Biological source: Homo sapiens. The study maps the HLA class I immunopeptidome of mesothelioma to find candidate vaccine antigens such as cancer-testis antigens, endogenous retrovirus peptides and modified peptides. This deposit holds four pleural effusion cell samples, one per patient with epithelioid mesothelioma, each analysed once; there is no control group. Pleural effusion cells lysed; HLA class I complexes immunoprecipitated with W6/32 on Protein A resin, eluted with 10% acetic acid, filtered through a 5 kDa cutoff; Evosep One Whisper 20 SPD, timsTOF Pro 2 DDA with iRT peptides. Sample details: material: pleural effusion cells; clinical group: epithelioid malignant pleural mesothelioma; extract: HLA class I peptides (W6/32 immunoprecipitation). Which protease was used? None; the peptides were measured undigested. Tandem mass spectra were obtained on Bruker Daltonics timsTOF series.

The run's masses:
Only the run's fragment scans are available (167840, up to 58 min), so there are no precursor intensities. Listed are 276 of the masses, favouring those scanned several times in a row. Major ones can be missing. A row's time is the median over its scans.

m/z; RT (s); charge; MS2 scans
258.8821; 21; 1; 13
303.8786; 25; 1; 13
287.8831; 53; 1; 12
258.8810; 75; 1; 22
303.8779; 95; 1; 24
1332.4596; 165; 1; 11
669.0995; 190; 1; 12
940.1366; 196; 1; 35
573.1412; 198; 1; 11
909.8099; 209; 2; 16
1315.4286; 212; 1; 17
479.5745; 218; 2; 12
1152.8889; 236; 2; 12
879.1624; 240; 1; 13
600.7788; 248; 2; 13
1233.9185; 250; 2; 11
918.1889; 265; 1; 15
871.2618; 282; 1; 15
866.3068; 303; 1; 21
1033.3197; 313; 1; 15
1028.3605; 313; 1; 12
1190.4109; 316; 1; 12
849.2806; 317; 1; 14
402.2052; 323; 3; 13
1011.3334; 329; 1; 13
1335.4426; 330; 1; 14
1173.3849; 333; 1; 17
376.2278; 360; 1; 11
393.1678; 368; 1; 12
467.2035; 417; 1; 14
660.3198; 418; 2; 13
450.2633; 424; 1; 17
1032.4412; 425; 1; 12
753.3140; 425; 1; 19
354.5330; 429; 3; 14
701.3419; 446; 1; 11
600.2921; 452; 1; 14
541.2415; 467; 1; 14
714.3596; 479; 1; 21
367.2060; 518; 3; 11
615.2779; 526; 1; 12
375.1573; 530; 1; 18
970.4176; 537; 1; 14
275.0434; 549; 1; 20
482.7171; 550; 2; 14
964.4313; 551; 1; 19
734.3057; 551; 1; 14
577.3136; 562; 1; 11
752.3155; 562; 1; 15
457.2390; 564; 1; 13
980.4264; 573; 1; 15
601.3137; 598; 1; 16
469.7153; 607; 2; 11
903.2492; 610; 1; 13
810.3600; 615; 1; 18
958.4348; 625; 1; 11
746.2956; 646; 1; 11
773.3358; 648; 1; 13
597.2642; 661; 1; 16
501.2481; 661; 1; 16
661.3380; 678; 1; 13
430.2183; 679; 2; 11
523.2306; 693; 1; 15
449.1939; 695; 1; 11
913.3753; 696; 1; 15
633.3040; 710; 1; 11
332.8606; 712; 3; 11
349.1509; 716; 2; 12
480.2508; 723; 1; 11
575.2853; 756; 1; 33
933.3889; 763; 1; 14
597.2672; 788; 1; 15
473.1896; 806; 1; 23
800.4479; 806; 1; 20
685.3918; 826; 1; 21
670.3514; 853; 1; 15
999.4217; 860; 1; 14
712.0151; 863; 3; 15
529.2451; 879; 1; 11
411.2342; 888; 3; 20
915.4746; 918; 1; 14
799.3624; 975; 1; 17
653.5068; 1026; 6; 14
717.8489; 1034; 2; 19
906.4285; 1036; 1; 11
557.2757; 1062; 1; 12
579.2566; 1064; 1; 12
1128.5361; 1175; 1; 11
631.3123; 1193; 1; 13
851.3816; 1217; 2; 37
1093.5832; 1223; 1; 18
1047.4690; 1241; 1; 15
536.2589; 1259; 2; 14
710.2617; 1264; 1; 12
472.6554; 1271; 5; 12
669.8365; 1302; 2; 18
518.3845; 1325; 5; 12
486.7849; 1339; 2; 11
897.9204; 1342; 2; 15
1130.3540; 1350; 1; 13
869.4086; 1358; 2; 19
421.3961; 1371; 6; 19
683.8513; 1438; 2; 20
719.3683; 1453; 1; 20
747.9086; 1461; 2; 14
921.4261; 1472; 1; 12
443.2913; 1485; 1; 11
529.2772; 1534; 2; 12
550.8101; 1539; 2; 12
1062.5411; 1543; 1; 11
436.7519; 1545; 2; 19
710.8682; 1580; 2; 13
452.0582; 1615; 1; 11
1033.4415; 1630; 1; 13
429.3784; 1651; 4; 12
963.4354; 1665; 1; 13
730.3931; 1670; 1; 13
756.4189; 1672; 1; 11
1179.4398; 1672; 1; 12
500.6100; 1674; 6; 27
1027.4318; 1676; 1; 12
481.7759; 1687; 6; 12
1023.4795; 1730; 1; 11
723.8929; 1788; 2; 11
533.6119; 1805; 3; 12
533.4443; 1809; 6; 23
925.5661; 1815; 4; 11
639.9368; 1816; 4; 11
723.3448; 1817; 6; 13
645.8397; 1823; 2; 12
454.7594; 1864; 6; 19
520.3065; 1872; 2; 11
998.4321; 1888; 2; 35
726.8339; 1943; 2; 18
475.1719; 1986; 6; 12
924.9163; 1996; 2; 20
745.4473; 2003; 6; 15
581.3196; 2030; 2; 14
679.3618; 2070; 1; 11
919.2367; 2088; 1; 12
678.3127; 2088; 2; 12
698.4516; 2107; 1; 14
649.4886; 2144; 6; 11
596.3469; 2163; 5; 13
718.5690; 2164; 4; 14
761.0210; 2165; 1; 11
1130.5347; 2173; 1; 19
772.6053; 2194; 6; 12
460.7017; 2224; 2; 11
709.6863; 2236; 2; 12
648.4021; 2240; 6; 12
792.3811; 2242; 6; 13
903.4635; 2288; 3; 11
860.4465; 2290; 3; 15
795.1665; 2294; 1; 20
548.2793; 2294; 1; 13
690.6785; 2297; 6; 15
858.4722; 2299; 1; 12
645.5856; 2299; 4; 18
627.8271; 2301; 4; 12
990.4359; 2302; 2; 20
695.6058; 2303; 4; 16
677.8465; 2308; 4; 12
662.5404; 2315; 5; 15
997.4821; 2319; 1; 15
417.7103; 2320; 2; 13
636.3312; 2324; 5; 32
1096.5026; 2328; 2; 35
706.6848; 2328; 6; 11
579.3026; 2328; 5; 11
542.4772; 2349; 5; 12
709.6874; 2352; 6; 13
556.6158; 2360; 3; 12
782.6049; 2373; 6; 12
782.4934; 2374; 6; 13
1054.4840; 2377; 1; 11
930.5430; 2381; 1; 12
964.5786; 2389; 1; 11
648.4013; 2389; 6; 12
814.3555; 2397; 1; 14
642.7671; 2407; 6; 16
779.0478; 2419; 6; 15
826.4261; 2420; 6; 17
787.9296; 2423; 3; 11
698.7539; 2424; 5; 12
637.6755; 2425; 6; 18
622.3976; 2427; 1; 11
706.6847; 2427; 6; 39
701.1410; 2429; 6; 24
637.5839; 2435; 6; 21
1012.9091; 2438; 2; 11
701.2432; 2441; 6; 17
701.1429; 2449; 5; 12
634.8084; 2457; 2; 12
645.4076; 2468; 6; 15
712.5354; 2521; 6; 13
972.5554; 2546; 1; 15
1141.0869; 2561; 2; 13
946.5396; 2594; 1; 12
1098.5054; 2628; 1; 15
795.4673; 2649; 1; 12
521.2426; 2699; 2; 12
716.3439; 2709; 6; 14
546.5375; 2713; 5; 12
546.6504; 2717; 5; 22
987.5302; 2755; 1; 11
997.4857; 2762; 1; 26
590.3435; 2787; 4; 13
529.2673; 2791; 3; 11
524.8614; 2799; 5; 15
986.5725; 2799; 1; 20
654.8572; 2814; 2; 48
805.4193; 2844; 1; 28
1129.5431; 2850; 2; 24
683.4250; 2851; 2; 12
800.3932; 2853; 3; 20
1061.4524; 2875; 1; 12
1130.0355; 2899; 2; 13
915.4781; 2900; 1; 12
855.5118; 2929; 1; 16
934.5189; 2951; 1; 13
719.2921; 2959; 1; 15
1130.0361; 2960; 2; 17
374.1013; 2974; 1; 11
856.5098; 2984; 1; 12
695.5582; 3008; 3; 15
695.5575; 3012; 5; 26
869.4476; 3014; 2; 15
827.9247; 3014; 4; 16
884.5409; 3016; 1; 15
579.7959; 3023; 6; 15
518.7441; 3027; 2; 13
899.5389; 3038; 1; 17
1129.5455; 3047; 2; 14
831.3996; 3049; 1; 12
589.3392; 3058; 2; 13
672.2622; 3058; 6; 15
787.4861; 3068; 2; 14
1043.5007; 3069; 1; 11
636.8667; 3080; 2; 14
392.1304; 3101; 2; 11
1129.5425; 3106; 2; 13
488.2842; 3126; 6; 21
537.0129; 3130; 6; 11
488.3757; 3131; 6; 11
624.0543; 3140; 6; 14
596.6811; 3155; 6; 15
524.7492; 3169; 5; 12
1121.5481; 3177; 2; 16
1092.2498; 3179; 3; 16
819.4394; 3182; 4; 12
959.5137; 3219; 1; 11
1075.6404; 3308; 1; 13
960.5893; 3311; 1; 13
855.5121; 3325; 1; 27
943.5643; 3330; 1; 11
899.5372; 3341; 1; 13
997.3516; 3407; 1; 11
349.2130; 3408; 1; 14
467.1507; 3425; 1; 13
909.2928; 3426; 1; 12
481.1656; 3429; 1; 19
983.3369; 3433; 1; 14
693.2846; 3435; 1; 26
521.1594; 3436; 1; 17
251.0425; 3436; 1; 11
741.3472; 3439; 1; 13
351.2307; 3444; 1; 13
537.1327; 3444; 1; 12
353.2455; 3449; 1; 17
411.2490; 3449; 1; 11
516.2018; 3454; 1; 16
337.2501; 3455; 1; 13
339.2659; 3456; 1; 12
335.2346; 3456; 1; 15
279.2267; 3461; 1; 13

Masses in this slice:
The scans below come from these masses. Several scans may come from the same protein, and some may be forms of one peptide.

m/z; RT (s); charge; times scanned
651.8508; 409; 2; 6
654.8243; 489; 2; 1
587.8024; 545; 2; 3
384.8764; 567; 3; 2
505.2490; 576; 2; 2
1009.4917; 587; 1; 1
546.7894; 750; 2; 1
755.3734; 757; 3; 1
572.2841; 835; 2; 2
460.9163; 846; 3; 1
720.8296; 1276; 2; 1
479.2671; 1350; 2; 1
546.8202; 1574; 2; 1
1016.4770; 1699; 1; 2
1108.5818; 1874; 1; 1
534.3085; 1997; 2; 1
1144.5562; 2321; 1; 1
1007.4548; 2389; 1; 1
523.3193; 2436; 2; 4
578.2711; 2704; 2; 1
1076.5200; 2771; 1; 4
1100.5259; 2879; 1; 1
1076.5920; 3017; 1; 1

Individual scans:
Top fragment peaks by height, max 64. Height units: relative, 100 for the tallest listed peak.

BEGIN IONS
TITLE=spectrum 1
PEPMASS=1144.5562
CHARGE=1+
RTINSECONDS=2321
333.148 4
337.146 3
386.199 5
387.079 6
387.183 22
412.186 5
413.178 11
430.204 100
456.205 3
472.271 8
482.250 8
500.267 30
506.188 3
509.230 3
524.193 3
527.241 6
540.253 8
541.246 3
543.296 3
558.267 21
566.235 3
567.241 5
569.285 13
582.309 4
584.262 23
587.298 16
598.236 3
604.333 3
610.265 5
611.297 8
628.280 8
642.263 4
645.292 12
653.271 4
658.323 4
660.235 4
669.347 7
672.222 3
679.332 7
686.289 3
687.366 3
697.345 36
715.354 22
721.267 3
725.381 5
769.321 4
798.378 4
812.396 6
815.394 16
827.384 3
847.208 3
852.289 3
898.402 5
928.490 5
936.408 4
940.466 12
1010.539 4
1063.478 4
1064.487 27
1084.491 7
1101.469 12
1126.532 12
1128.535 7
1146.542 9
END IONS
Annotation: 333.148 y2 +QW, 430.204 y3 +P, 558.267 y4 +Q, 645.292 y5 +S, 815.394 y7 +GI, 928.490 y8 +I, 387.183 b4, 500.267 b5 +I, 587.298 b6 +S, 715.354 b7 +Q, 812.396 b8 +P, 940.466 b9 +Q, 540.253 y4-H2O, 798.378 y7-NH3, 482.250 b5-H2O, 569.285 b6-H2O, 697.345 b7-H2O, 472.271 a5, 687.366 a7, 1126.532 precursor-H2O, 386.199 internal GISQ
Assignment: DTIGISQPQW (confidence 99%)

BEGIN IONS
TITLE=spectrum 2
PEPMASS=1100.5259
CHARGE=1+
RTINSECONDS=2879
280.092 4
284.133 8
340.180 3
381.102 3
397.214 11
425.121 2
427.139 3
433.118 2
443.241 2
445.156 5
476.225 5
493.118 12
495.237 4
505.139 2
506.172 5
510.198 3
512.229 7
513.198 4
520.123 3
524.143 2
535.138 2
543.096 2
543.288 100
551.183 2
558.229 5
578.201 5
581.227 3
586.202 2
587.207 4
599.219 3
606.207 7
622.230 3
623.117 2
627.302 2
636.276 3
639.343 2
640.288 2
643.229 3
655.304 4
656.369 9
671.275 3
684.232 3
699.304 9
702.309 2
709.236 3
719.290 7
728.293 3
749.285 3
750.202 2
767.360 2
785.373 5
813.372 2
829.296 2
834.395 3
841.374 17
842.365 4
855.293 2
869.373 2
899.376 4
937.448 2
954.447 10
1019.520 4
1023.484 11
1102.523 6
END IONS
Annotation: 543.288 y4, 656.369 y5 +I, 445.156 b4, 558.229 b5 +I, 655.304 b6 +P, 841.374 b7 +W, 954.447 b8 +L, 639.343 y5-NH3, 427.139 b4-H2O, 627.302 a6, 813.372 a7, 284.133 internal PW, 340.180 internal EIP, 397.214 internal IPW, 842.365 b7+i
Assignment: EEGEIPWLQ (confidence 99%)

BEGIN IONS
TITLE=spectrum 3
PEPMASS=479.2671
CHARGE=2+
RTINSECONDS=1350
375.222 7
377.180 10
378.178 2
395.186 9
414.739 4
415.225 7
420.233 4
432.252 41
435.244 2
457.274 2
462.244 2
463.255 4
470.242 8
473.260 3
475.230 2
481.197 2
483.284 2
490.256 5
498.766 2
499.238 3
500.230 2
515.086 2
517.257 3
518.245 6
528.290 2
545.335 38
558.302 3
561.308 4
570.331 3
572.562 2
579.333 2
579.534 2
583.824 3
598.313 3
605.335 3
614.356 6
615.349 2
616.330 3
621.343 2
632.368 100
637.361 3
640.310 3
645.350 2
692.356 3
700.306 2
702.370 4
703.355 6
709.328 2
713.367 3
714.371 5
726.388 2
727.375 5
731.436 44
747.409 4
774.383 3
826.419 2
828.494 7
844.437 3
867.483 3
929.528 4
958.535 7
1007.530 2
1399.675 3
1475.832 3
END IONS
Annotation: 432.252 y4, 545.335 y5 +L, 632.368 y6 +S, 731.436 y7 +V, 828.494 y8 +P, 414.739 y8²⁺, 415.225 y4-NH3, 614.356 y6-H2O, 615.349 y6-NH3, 395.186 b4-H2O
Assignment: EPVSLGSLR (confidence 99%)

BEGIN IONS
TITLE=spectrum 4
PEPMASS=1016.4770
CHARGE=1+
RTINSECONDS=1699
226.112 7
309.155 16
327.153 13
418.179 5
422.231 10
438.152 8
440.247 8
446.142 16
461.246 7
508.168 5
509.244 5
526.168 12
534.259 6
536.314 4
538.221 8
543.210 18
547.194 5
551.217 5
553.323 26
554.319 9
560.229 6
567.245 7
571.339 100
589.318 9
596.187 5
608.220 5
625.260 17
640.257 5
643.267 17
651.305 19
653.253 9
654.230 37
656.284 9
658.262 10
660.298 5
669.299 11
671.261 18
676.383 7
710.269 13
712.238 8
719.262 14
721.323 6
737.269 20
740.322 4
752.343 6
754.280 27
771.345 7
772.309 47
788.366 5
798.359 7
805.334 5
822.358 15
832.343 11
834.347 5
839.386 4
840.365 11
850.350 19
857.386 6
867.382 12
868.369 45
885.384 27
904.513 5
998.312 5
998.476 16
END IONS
Annotation: 571.339 y5, 446.142 b4, 543.210 b5 +P, 671.261 b6 +Q, 772.309 b7 +T, 885.384 b8 +L, 553.323 y5-H2O, 554.319 y5-NH3, 526.168 b5-NH3, 653.253 b6-H2O, 654.230 b6-NH3, 754.280 b7-H2O, 867.382 b8-H2O, 868.369 b8-NH3, 643.267 a6, 857.386 a8, 998.476 precursor-H2O, 440.247 internal PQTL
Assignment: SEDNPQTLL (confidence 99%)

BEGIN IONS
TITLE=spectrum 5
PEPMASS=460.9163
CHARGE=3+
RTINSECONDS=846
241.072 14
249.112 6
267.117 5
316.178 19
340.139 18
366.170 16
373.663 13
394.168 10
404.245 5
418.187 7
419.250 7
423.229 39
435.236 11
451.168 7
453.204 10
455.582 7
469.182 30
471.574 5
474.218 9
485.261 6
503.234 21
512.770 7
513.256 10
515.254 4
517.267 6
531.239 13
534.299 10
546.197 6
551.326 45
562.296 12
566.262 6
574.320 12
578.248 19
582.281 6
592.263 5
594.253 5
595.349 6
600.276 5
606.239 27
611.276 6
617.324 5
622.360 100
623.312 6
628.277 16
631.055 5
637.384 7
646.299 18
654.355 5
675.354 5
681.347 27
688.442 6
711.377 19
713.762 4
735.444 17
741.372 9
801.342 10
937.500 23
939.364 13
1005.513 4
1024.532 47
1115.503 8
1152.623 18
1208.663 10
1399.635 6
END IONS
Annotation: 423.229 y3 +TFR, 551.326 y4 +K, 622.360 y5 +A, 735.444 y6 +I, 937.500 y8 +SD, 1024.532 y9 +S, 512.770 y9²⁺, 1152.623 y10 +K, 646.299 b6, 534.299 y4-NH3, 513.256 b5-H2O, 741.372 b7-H2O, 418.187 internal KSSD
Assignment: EVKSSDIAKTFR (confidence 99%)

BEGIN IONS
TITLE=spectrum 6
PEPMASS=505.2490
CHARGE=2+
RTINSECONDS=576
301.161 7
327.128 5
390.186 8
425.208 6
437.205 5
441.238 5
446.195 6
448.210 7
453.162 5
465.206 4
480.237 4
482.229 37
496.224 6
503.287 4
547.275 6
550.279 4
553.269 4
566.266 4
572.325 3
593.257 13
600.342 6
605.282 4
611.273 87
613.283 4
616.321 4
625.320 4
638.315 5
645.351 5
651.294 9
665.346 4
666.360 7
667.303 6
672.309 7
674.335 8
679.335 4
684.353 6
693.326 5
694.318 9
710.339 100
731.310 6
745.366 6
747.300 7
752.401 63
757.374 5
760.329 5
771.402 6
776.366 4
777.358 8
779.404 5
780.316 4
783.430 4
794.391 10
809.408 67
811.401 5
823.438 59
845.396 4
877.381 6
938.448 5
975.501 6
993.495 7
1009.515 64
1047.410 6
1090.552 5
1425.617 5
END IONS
Annotation: 425.208 y3 +SRY, 482.229 y4 +G, 611.273 y5 +E, 710.339 y6 +V, 809.408 y7 +V, 938.448 y8 +E, 672.309 b7, 465.206 y4-NH3, 593.257 y5-H2O, 301.161 internal GSR
Assignment: AEVVEGSRY (confidence 99%)

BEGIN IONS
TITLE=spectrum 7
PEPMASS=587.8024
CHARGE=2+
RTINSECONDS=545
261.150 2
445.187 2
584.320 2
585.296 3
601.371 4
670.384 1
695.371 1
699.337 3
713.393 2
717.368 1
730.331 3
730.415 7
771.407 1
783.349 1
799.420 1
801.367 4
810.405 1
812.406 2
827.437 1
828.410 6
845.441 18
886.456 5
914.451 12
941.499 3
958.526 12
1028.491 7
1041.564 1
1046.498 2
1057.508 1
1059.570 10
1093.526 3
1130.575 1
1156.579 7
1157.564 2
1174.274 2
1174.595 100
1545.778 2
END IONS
Annotation: 261.150 y2 +NK, 601.371 y5 +RAI, 730.415 y6 +E, 845.441 y7 +D, 958.526 y8 +I, 1059.570 y9 +T, 445.187 b4, 730.331 b6 +ER, 801.367 b7 +A, 914.451 b8 +I, 1028.491 b9 +N, 713.393 y6-NH3, 827.437 y7-H2O, 828.410 y7-NH3, 941.499 y8-NH3, 1041.564 y9-H2O, 783.349 b7-H2O, 886.456 a8, 1174.595 precursor
Assignment: DTIDERAINK (confidence 99%)

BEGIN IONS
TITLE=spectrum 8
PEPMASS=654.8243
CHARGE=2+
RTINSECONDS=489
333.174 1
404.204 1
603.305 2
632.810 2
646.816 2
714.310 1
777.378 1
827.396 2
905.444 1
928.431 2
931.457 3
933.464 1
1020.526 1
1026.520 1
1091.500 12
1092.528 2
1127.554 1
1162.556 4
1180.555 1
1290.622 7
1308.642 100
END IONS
Annotation: 333.174 y3 +DAK, 404.204 y4 +A, 603.305 y6 +AQ, 931.457 y9 +GRD, 777.378 b7, 905.444 b8 +Q, 1091.500 b10 +AD, 1162.556 b11 +A, 1026.520 y10-H2O, 1127.554 y11-H2O, 1308.642 precursor
Assignment: YTIGRDAQADAK (confidence 99%)

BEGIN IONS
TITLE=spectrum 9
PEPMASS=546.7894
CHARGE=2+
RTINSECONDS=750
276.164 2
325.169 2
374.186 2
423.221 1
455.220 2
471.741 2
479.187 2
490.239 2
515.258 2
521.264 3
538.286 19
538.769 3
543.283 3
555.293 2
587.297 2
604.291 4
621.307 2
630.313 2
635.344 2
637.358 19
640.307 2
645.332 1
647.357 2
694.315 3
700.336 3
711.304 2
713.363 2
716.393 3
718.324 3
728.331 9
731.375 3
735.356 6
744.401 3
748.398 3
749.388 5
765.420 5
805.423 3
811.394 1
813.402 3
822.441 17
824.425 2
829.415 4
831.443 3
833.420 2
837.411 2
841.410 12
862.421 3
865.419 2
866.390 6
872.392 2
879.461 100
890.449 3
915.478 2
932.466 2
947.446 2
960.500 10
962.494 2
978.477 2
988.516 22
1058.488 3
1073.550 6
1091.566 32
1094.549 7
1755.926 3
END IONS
Annotation: 276.164 y2 +TR, 538.286 y4 +YV, 637.358 y5 +V, 765.420 y6 +Q, 822.441 y7 +G, 879.461 y8 +G, 555.293 b6, 521.264 y4-NH3, 748.398 y6-NH3, 805.423 y7-NH3, 862.421 y8-NH3, 960.500 y9-H2O, 700.336 b7-H2O
Assignment: NVGGQVYVTR (confidence 99%)

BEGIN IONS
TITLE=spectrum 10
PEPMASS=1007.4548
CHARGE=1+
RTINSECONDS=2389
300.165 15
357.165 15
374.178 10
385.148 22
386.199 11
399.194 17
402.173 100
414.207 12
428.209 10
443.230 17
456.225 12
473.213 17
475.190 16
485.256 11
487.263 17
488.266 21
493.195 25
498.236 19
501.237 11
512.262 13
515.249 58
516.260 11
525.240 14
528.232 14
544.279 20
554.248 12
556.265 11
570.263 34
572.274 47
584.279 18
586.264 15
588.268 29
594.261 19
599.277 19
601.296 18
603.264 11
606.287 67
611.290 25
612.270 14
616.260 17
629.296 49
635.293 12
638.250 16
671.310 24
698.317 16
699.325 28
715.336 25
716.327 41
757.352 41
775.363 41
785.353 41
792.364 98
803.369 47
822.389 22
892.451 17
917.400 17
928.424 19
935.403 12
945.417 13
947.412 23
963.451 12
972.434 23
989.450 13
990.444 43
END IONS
Annotation: 493.195 y5, 606.287 y6 +L, 792.364 y7 +W, 402.173 b3 +SQW, 515.249 b4 +L, 572.274 b5 +G, 629.296 b6 +G, 716.327 b7 +S, 803.369 b8 +S, 475.190 y5-H2O, 588.268 y6-H2O, 498.236 b4-NH3, 554.248 b5-H2O, 611.290 b6-H2O, 612.270 b6-NH3, 698.317 b7-H2O, 699.325 b7-NH3, 785.353 b8-H2O, 374.178 a3, 487.263 a4, 544.279 a5, 601.296 a6, 775.363 a8, 989.450 precursor-H2O, 990.444 precursor-NH3, 300.165 internal WL, 414.207 internal WLGG, 516.260 b4+i
Assignment: SQWLGGSSW (confidence 99%)

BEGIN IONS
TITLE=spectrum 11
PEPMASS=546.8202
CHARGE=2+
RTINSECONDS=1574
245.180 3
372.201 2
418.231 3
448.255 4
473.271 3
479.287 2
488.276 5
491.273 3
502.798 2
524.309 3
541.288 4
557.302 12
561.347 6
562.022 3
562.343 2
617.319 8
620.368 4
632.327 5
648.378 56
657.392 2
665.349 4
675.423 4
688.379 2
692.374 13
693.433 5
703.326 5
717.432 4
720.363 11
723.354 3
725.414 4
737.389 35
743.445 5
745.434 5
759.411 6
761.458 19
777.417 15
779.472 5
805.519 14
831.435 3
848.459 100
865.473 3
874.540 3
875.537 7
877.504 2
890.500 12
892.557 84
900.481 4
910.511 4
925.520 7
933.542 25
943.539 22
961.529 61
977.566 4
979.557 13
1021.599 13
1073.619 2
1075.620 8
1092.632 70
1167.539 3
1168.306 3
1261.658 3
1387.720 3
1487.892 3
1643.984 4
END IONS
Annotation: 805.519 y6, 892.557 y7 +S, 1021.599 y8 +E, 557.302 b5, 720.363 b6 +Y, 848.459 b7 +K, 675.423 y5-NH3, 874.540 y7-H2O, 875.537 y7-NH3, 831.435 b7-NH3, 943.539 b8-H2O, 692.374 a6, 1092.632 precursor, 561.347 internal LRYK, 562.343 internal LRYK+i
Assignment: AESLRYKLL (confidence 99%)

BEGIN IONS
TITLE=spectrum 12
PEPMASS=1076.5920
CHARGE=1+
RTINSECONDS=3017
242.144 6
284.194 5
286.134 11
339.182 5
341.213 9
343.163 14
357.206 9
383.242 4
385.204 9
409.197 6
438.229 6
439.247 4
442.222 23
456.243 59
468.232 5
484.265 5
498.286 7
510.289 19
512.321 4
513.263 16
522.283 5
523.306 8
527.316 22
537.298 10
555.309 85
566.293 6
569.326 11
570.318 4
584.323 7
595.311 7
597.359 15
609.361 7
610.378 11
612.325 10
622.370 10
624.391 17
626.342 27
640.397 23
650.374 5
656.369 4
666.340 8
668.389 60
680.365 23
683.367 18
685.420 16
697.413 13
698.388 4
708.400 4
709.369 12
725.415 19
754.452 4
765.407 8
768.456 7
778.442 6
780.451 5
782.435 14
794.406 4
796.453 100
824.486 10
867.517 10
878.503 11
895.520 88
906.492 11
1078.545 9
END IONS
Annotation: 409.197 y3 +QVY, 522.283 y4 +L, 906.492 y8, 284.194 b3 +AVI, 341.213 b4 +G, 456.243 b5 +D, 555.309 b6 +V, 668.389 b7 +L, 796.453 b8 +Q, 895.520 b9 +V, 438.229 b5-H2O, 537.298 b6-H2O, 650.374 b7-H2O, 778.442 b8-H2O, 878.503 b9-NH3, 527.316 a6, 640.397 a7, 768.456 a8, 867.517 a9, 242.144 internal LQ, 286.134 internal IGD, 385.204 internal VIGD
Assignment: AVIGDVLQVY (confidence 99%)

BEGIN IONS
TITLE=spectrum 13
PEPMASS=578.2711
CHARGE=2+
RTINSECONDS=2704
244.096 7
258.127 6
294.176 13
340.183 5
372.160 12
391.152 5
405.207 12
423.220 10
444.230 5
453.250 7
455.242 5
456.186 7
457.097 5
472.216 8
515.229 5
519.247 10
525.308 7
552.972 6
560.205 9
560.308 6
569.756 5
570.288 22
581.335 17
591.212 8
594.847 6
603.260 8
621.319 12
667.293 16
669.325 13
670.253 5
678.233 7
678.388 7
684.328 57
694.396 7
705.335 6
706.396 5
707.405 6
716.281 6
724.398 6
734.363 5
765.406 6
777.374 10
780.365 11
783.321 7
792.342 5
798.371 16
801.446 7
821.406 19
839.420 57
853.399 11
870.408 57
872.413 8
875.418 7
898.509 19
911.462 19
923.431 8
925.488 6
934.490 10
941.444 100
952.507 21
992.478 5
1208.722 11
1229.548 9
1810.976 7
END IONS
Annotation: 294.176 y2 +KF, 423.220 y3 +E, 570.288 y4 +F, 684.328 y5 +N, 870.408 y6 +W, 941.444 y7 +A, 472.216 b4, 405.207 y3-H2O, 923.431 y7-H2O, 569.756 precursor-NH3²⁺, 372.160 internal AWN, 391.152 internal NFE, 519.247 internal NFEK
Assignment: DVAWNFEKF (confidence 99%)

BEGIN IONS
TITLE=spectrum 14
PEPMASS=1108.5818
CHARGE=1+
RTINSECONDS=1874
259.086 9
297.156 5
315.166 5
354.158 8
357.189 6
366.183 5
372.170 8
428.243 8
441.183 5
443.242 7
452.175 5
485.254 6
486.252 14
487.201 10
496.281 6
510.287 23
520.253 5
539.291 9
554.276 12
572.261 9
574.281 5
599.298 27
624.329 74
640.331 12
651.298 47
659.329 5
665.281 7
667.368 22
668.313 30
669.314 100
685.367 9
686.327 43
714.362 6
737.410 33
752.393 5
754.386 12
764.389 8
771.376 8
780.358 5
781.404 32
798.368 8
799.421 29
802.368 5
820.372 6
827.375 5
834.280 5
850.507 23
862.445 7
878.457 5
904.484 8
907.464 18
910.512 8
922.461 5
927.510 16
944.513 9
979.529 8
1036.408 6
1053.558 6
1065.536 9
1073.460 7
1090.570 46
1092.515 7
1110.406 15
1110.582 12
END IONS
Annotation: 510.287 y4, 624.329 y5 +N, 737.410 y6 +L, 850.507 y7 +I, 979.529 y8 +E, 259.086 b2 +EE, 372.170 b3 +I, 485.254 b4 +L, 599.298 b5 +N, 686.327 b6 +S, 799.421 b7 +L, 927.510 b8 +K, 668.313 b6-H2O, 669.314 b6-NH3, 781.404 b7-H2O, 1090.570 precursor-H2O, 297.156 internal LNS-H2O, 315.166 internal LNS, 428.243 internal ILNS
Assignment: EEILNSLKY (confidence 95%)

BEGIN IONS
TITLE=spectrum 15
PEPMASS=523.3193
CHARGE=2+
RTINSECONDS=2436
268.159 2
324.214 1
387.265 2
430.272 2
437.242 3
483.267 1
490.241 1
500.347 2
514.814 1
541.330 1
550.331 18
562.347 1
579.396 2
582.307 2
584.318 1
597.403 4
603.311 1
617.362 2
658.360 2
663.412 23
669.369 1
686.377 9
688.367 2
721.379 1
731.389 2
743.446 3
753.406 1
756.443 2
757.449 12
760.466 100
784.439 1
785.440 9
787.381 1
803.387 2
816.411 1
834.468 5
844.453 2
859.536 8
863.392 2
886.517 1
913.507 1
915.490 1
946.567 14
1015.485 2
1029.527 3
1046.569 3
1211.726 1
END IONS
Annotation: 437.242 y3 +VRY, 550.331 y4 +I, 663.412 y5 +L, 760.466 y6 +P, 859.536 y7 +V, 430.272 y7²⁺, 946.567 y8 +S, 743.446 y6-NH3, 268.159 b3-H2O, 514.814 precursor-NH3²⁺, 579.396 internal PLIVR
Assignment: VSVPLIVRY (confidence 99%)

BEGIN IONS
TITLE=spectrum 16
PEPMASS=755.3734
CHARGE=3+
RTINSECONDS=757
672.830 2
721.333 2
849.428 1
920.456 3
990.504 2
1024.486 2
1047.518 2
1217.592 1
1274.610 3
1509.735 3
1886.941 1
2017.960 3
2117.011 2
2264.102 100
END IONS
Annotation: 721.333 y7, 849.428 y8 +K, 920.456 y9 +A, 1217.592 y12 +PEA, 1274.610 y13 +G, 1886.941 y19, 990.504 b9, 1047.518 b10 +G, 672.830 b13²⁺ +PEA, 2264.102 precursor
Assignment: TFESRAQLGGPEAAKSDETAAK (confidence 90%)

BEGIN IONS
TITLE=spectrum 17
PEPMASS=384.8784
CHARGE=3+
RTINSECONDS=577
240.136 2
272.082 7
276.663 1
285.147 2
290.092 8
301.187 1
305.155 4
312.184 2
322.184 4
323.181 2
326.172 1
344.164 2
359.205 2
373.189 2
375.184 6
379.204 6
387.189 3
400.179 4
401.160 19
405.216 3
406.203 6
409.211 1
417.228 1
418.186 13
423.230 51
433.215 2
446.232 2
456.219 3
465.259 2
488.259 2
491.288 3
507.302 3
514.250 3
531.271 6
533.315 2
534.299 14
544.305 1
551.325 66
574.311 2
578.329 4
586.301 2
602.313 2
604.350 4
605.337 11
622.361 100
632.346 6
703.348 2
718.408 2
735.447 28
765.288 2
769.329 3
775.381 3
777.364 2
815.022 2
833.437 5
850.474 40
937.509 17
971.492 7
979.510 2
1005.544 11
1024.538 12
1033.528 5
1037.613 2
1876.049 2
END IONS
Against scan 5, this peptide measures about 228.11 Da lighter. Recurring here: that scan's y3, y4, y5, y6, y8 and y9. Shifted by that mass: that scan's b6 to 418.186 (b4 here).
Annotation: 322.184 y2 +FR, 423.230 y3 +T, 551.325 y4 +K, 622.361 y5 +A, 735.447 y6 +I, 850.474 y7 +D, 937.509 y8 +S, 1024.538 y9 +S, 418.186 b4, 531.271 b5 +I, 602.313 b6 +A, 305.155 y2-NH3, 405.216 y3-H2O, 406.203 y3-NH3, 533.315 y4-H2O, 534.299 y4-NH3, 604.350 y5-H2O, 605.337 y5-NH3, 718.408 y6-NH3, 833.437 y7-NH3, 417.228 y7-NH3²⁺, 285.147 b3-H2O, 400.179 b4-H2O, 401.160 b4-NH3, 514.250 b5-NH3, 574.311 a6, 379.204 precursor-NH3³⁺, 272.082 internal SSD-H2O, 290.092 internal SSD, 301.187 internal AKT, 387.189 internal SDIA
Assignment: KSSDIAKTFR (confidence 99%)

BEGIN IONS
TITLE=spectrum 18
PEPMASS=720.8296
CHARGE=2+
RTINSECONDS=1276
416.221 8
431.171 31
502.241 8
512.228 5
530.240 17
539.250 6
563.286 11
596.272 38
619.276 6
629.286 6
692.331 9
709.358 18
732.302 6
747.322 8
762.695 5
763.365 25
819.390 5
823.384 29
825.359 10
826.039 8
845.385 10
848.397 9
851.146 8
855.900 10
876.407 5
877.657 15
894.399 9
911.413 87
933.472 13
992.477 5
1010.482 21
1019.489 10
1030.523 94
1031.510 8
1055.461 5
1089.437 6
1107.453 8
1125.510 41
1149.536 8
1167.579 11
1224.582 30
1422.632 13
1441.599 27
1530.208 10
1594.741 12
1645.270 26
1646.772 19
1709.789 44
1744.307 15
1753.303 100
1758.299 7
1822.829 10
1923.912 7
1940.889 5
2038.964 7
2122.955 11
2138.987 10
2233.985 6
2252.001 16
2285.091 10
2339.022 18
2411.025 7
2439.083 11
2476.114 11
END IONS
Annotation: -
Assignment: no peptide assigned

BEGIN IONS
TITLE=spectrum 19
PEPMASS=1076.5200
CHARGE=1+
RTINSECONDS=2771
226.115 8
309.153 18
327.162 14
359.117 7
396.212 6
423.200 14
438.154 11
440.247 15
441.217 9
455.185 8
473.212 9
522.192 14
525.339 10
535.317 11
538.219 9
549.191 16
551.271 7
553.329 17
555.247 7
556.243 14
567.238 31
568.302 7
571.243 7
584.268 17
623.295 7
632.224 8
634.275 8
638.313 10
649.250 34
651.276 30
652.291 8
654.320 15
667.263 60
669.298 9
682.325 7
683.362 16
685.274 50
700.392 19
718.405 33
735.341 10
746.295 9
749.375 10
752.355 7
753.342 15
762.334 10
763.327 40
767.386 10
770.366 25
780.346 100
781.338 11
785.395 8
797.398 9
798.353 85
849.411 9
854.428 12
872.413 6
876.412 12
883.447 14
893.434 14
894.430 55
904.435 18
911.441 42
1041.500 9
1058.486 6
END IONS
Annotation: 718.405 y6, 359.117 b3 +EDN, 685.274 b6 +PQT, 798.353 b7 +L, 911.441 b8 +L, 700.392 y6-H2O, 438.154 b4-H2O, 667.263 b6-H2O, 780.346 b7-H2O, 781.338 b7-NH3, 893.434 b8-H2O, 770.366 a7, 883.447 a8, 226.115 internal PQ, 309.153 internal PQT-H2O, 327.162 internal PQT, 440.247 internal PQTL, 455.185 internal DNPQ, 553.329 internal PQTLL
Assignment: EDNPQTLLF (confidence 99%)

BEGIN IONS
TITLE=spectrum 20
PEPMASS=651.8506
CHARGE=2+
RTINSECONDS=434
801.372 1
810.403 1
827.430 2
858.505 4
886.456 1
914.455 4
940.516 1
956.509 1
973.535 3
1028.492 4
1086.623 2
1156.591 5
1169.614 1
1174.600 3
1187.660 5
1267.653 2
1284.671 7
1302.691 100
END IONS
Relative to scan 7, this peptide measures about 128.10 Da heavier. The peaks in common include scan 7's b7, b8 and b9. Moved by the same mass: that scan's y6 to 858.505 (y7 here), y7 to 973.535 (y8 here), y8 to 1086.623 (y9 here), y9 to 1187.660 (y10 here).
Annotation: 858.505 y7, 973.535 y8 +D, 1086.623 y9 +I, 1187.660 y10 +T, 801.372 b7, 914.455 b8 +I, 1028.492 b9 +N, 1156.591 b10 +K, 956.509 y8-NH3, 886.456 a8, 1302.691 precursor
Assignment: DTIDERAINKK (confidence 99%)

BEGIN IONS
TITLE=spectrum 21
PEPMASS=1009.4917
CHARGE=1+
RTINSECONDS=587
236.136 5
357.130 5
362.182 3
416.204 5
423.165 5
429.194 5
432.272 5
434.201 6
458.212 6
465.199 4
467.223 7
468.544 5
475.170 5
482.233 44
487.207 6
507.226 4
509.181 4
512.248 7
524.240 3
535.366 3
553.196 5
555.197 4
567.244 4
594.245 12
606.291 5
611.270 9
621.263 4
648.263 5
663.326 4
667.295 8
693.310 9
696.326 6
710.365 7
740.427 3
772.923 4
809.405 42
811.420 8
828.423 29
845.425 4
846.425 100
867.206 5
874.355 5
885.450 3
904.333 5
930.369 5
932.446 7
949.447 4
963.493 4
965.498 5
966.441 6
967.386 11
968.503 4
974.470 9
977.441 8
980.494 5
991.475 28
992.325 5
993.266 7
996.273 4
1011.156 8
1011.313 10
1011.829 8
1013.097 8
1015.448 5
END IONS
Same neutral mass as scan 6, in a different charge state and at about the same time. The peaks in common include scan 6's y4, y5 and y7.
Annotation: 482.233 y4, 611.270 y5 +E, 710.365 y6 +V, 809.405 y7 +V, 828.423 b8, 465.199 y4-NH3, 594.245 y5-NH3, 693.310 y6-NH3, 811.420 b8-NH3, 991.475 precursor-H2O
Assignment: AEVVEGSRY (confidence 99%)

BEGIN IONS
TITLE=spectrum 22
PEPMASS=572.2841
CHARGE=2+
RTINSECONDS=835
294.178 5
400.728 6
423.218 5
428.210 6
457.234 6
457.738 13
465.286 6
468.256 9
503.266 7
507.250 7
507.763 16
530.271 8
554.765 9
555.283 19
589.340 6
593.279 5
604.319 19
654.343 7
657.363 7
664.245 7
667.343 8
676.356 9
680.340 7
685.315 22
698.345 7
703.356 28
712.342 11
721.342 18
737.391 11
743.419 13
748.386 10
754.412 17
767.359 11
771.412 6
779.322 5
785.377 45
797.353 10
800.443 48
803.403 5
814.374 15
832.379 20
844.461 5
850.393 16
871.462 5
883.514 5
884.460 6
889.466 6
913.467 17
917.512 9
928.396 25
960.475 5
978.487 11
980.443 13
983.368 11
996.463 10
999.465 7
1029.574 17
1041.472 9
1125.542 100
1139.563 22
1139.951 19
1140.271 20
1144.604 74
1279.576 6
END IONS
Annotation: 294.178 y2 +KF, 423.218 y3 +E, 698.345 y5 +QF, 785.377 y6 +S, 913.467 y7 +K, 457.234 y7²⁺, 507.763 y8²⁺ +T, 721.342 b6, 850.393 b7 +E, 978.487 b8 +K, 680.340 y5-H2O, 767.359 y6-H2O, 428.210 b4-H2O, 832.379 b7-H2O, 960.475 b8-H2O
Assignment: ETKSQFEKF (confidence 99%)

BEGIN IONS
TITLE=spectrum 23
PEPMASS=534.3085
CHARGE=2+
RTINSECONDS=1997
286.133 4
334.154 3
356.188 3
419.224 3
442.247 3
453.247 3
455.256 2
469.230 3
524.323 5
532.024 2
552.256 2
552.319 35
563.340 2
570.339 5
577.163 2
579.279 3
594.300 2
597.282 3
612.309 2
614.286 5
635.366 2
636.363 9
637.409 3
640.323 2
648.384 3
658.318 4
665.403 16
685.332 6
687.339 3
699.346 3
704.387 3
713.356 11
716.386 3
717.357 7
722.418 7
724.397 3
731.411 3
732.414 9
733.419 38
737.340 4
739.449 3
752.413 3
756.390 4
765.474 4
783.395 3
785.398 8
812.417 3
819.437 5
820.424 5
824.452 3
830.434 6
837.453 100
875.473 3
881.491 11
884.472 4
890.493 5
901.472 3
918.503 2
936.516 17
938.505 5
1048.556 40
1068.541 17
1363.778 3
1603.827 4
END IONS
Annotation: 453.247 b4, 552.319 b5 +V, 665.403 b6 +I, 722.418 b7 +G, 837.453 b8 +D, 419.224 b8²⁺, 936.516 b9 +V, 648.384 b6-NH3, 704.387 b7-H2O, 819.437 b8-H2O, 820.424 b8-NH3, 918.503 b9-H2O, 524.323 a5, 637.409 a6, 286.133 internal IGD
Assignment: QRPAVIGDVL (confidence 95%)

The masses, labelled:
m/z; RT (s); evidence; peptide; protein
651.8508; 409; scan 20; DTIDERAINKK; PLS3 (or a close relative)
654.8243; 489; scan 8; YTIGRDAQADAK; KCTD12
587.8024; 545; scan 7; DTIDERAINK; PLS3 (or a close relative)
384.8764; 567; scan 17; KSSDIAKTFR; PLS3
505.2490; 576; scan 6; AEVVEGSRY; PJA2
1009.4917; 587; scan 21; AEVVEGSRY; PJA2
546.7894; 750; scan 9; NVGGQVYVTR; KCTD12
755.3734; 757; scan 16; TFESRAQLGGPEAAKSDETAAK; HSPB1
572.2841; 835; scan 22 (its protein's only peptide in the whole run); ETKSQFEKF; KYAT3 (rests on one peptide)
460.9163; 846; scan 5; EVKSSDIAKTFR; PLS3
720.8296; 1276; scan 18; no label; -
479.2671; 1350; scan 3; EPVSLGSLR; GPX1
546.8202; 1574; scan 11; AESLRYKLL; RPS3
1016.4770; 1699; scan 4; SEDNPQTLL; DDX50 (or a close relative)
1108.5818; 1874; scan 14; EEILNSLKY; GPX1 (or a close relative)
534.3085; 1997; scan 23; QRPAVIGDVL; DDX50
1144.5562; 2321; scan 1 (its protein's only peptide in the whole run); DTIGISQPQW; CAD (rests on one peptide)
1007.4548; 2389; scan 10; SQWLGGSSW; HSPB1
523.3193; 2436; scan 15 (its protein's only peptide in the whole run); VSVPLIVRY; FAM210B (rests on one peptide)
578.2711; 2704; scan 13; DVAWNFEKF; GPX1 (or a close relative)
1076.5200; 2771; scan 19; EDNPQTLLF; DDX50 (or a close relative)
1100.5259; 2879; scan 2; EEGEIPWLQ; PJA2 (or a close relative)
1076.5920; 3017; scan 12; AVIGDVLQVY; DDX50

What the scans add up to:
- Scans 2, 6 and 21: 2 peptides of E3 ubiquitin-protein ligase Praja-2 (PJA2, O43164). These scans cover residues 185-193 and 496-504 of its 708 residues. 1 of the peptides could also come from a close relative.
- Scans 3, 13 and 14: 3 peptides of Glutathione peroxidase 1 (GPX1, P07203). These scans cover residues 28-36, 90-98 and 159-167 of its 203 residues. 2 of the peptides could also come from a close relative.
- Scans 4, 12, 19 and 23: 4 peptides of ATP-dependent RNA helicase DDX50 (DDX50, Q9BQ39). These scans cover residues 316-325 and 373-385 of its 737 residues. 2 of the peptides could also come from a close relative.
- Scans 5, 7, 17 and 20: 4 peptides of Plastin-3 (PLS3, P13797). These scans cover residues 83-94 and 176-186 of its 630 residues. 2 of the peptides could also come from a close relative.
- Scans 8 and 9: 2 peptides of BTB/POZ domain-containing protein KCTD12 (KCTD12, Q96CX2). These scans cover residues 39-48 and 218-229 of its 325 residues.
- Scans 10 and 16: 2 peptides of Heat shock protein beta-1 (HSPB1, P04792). These scans cover residues 43-51 and 184-205 of its 205 residues.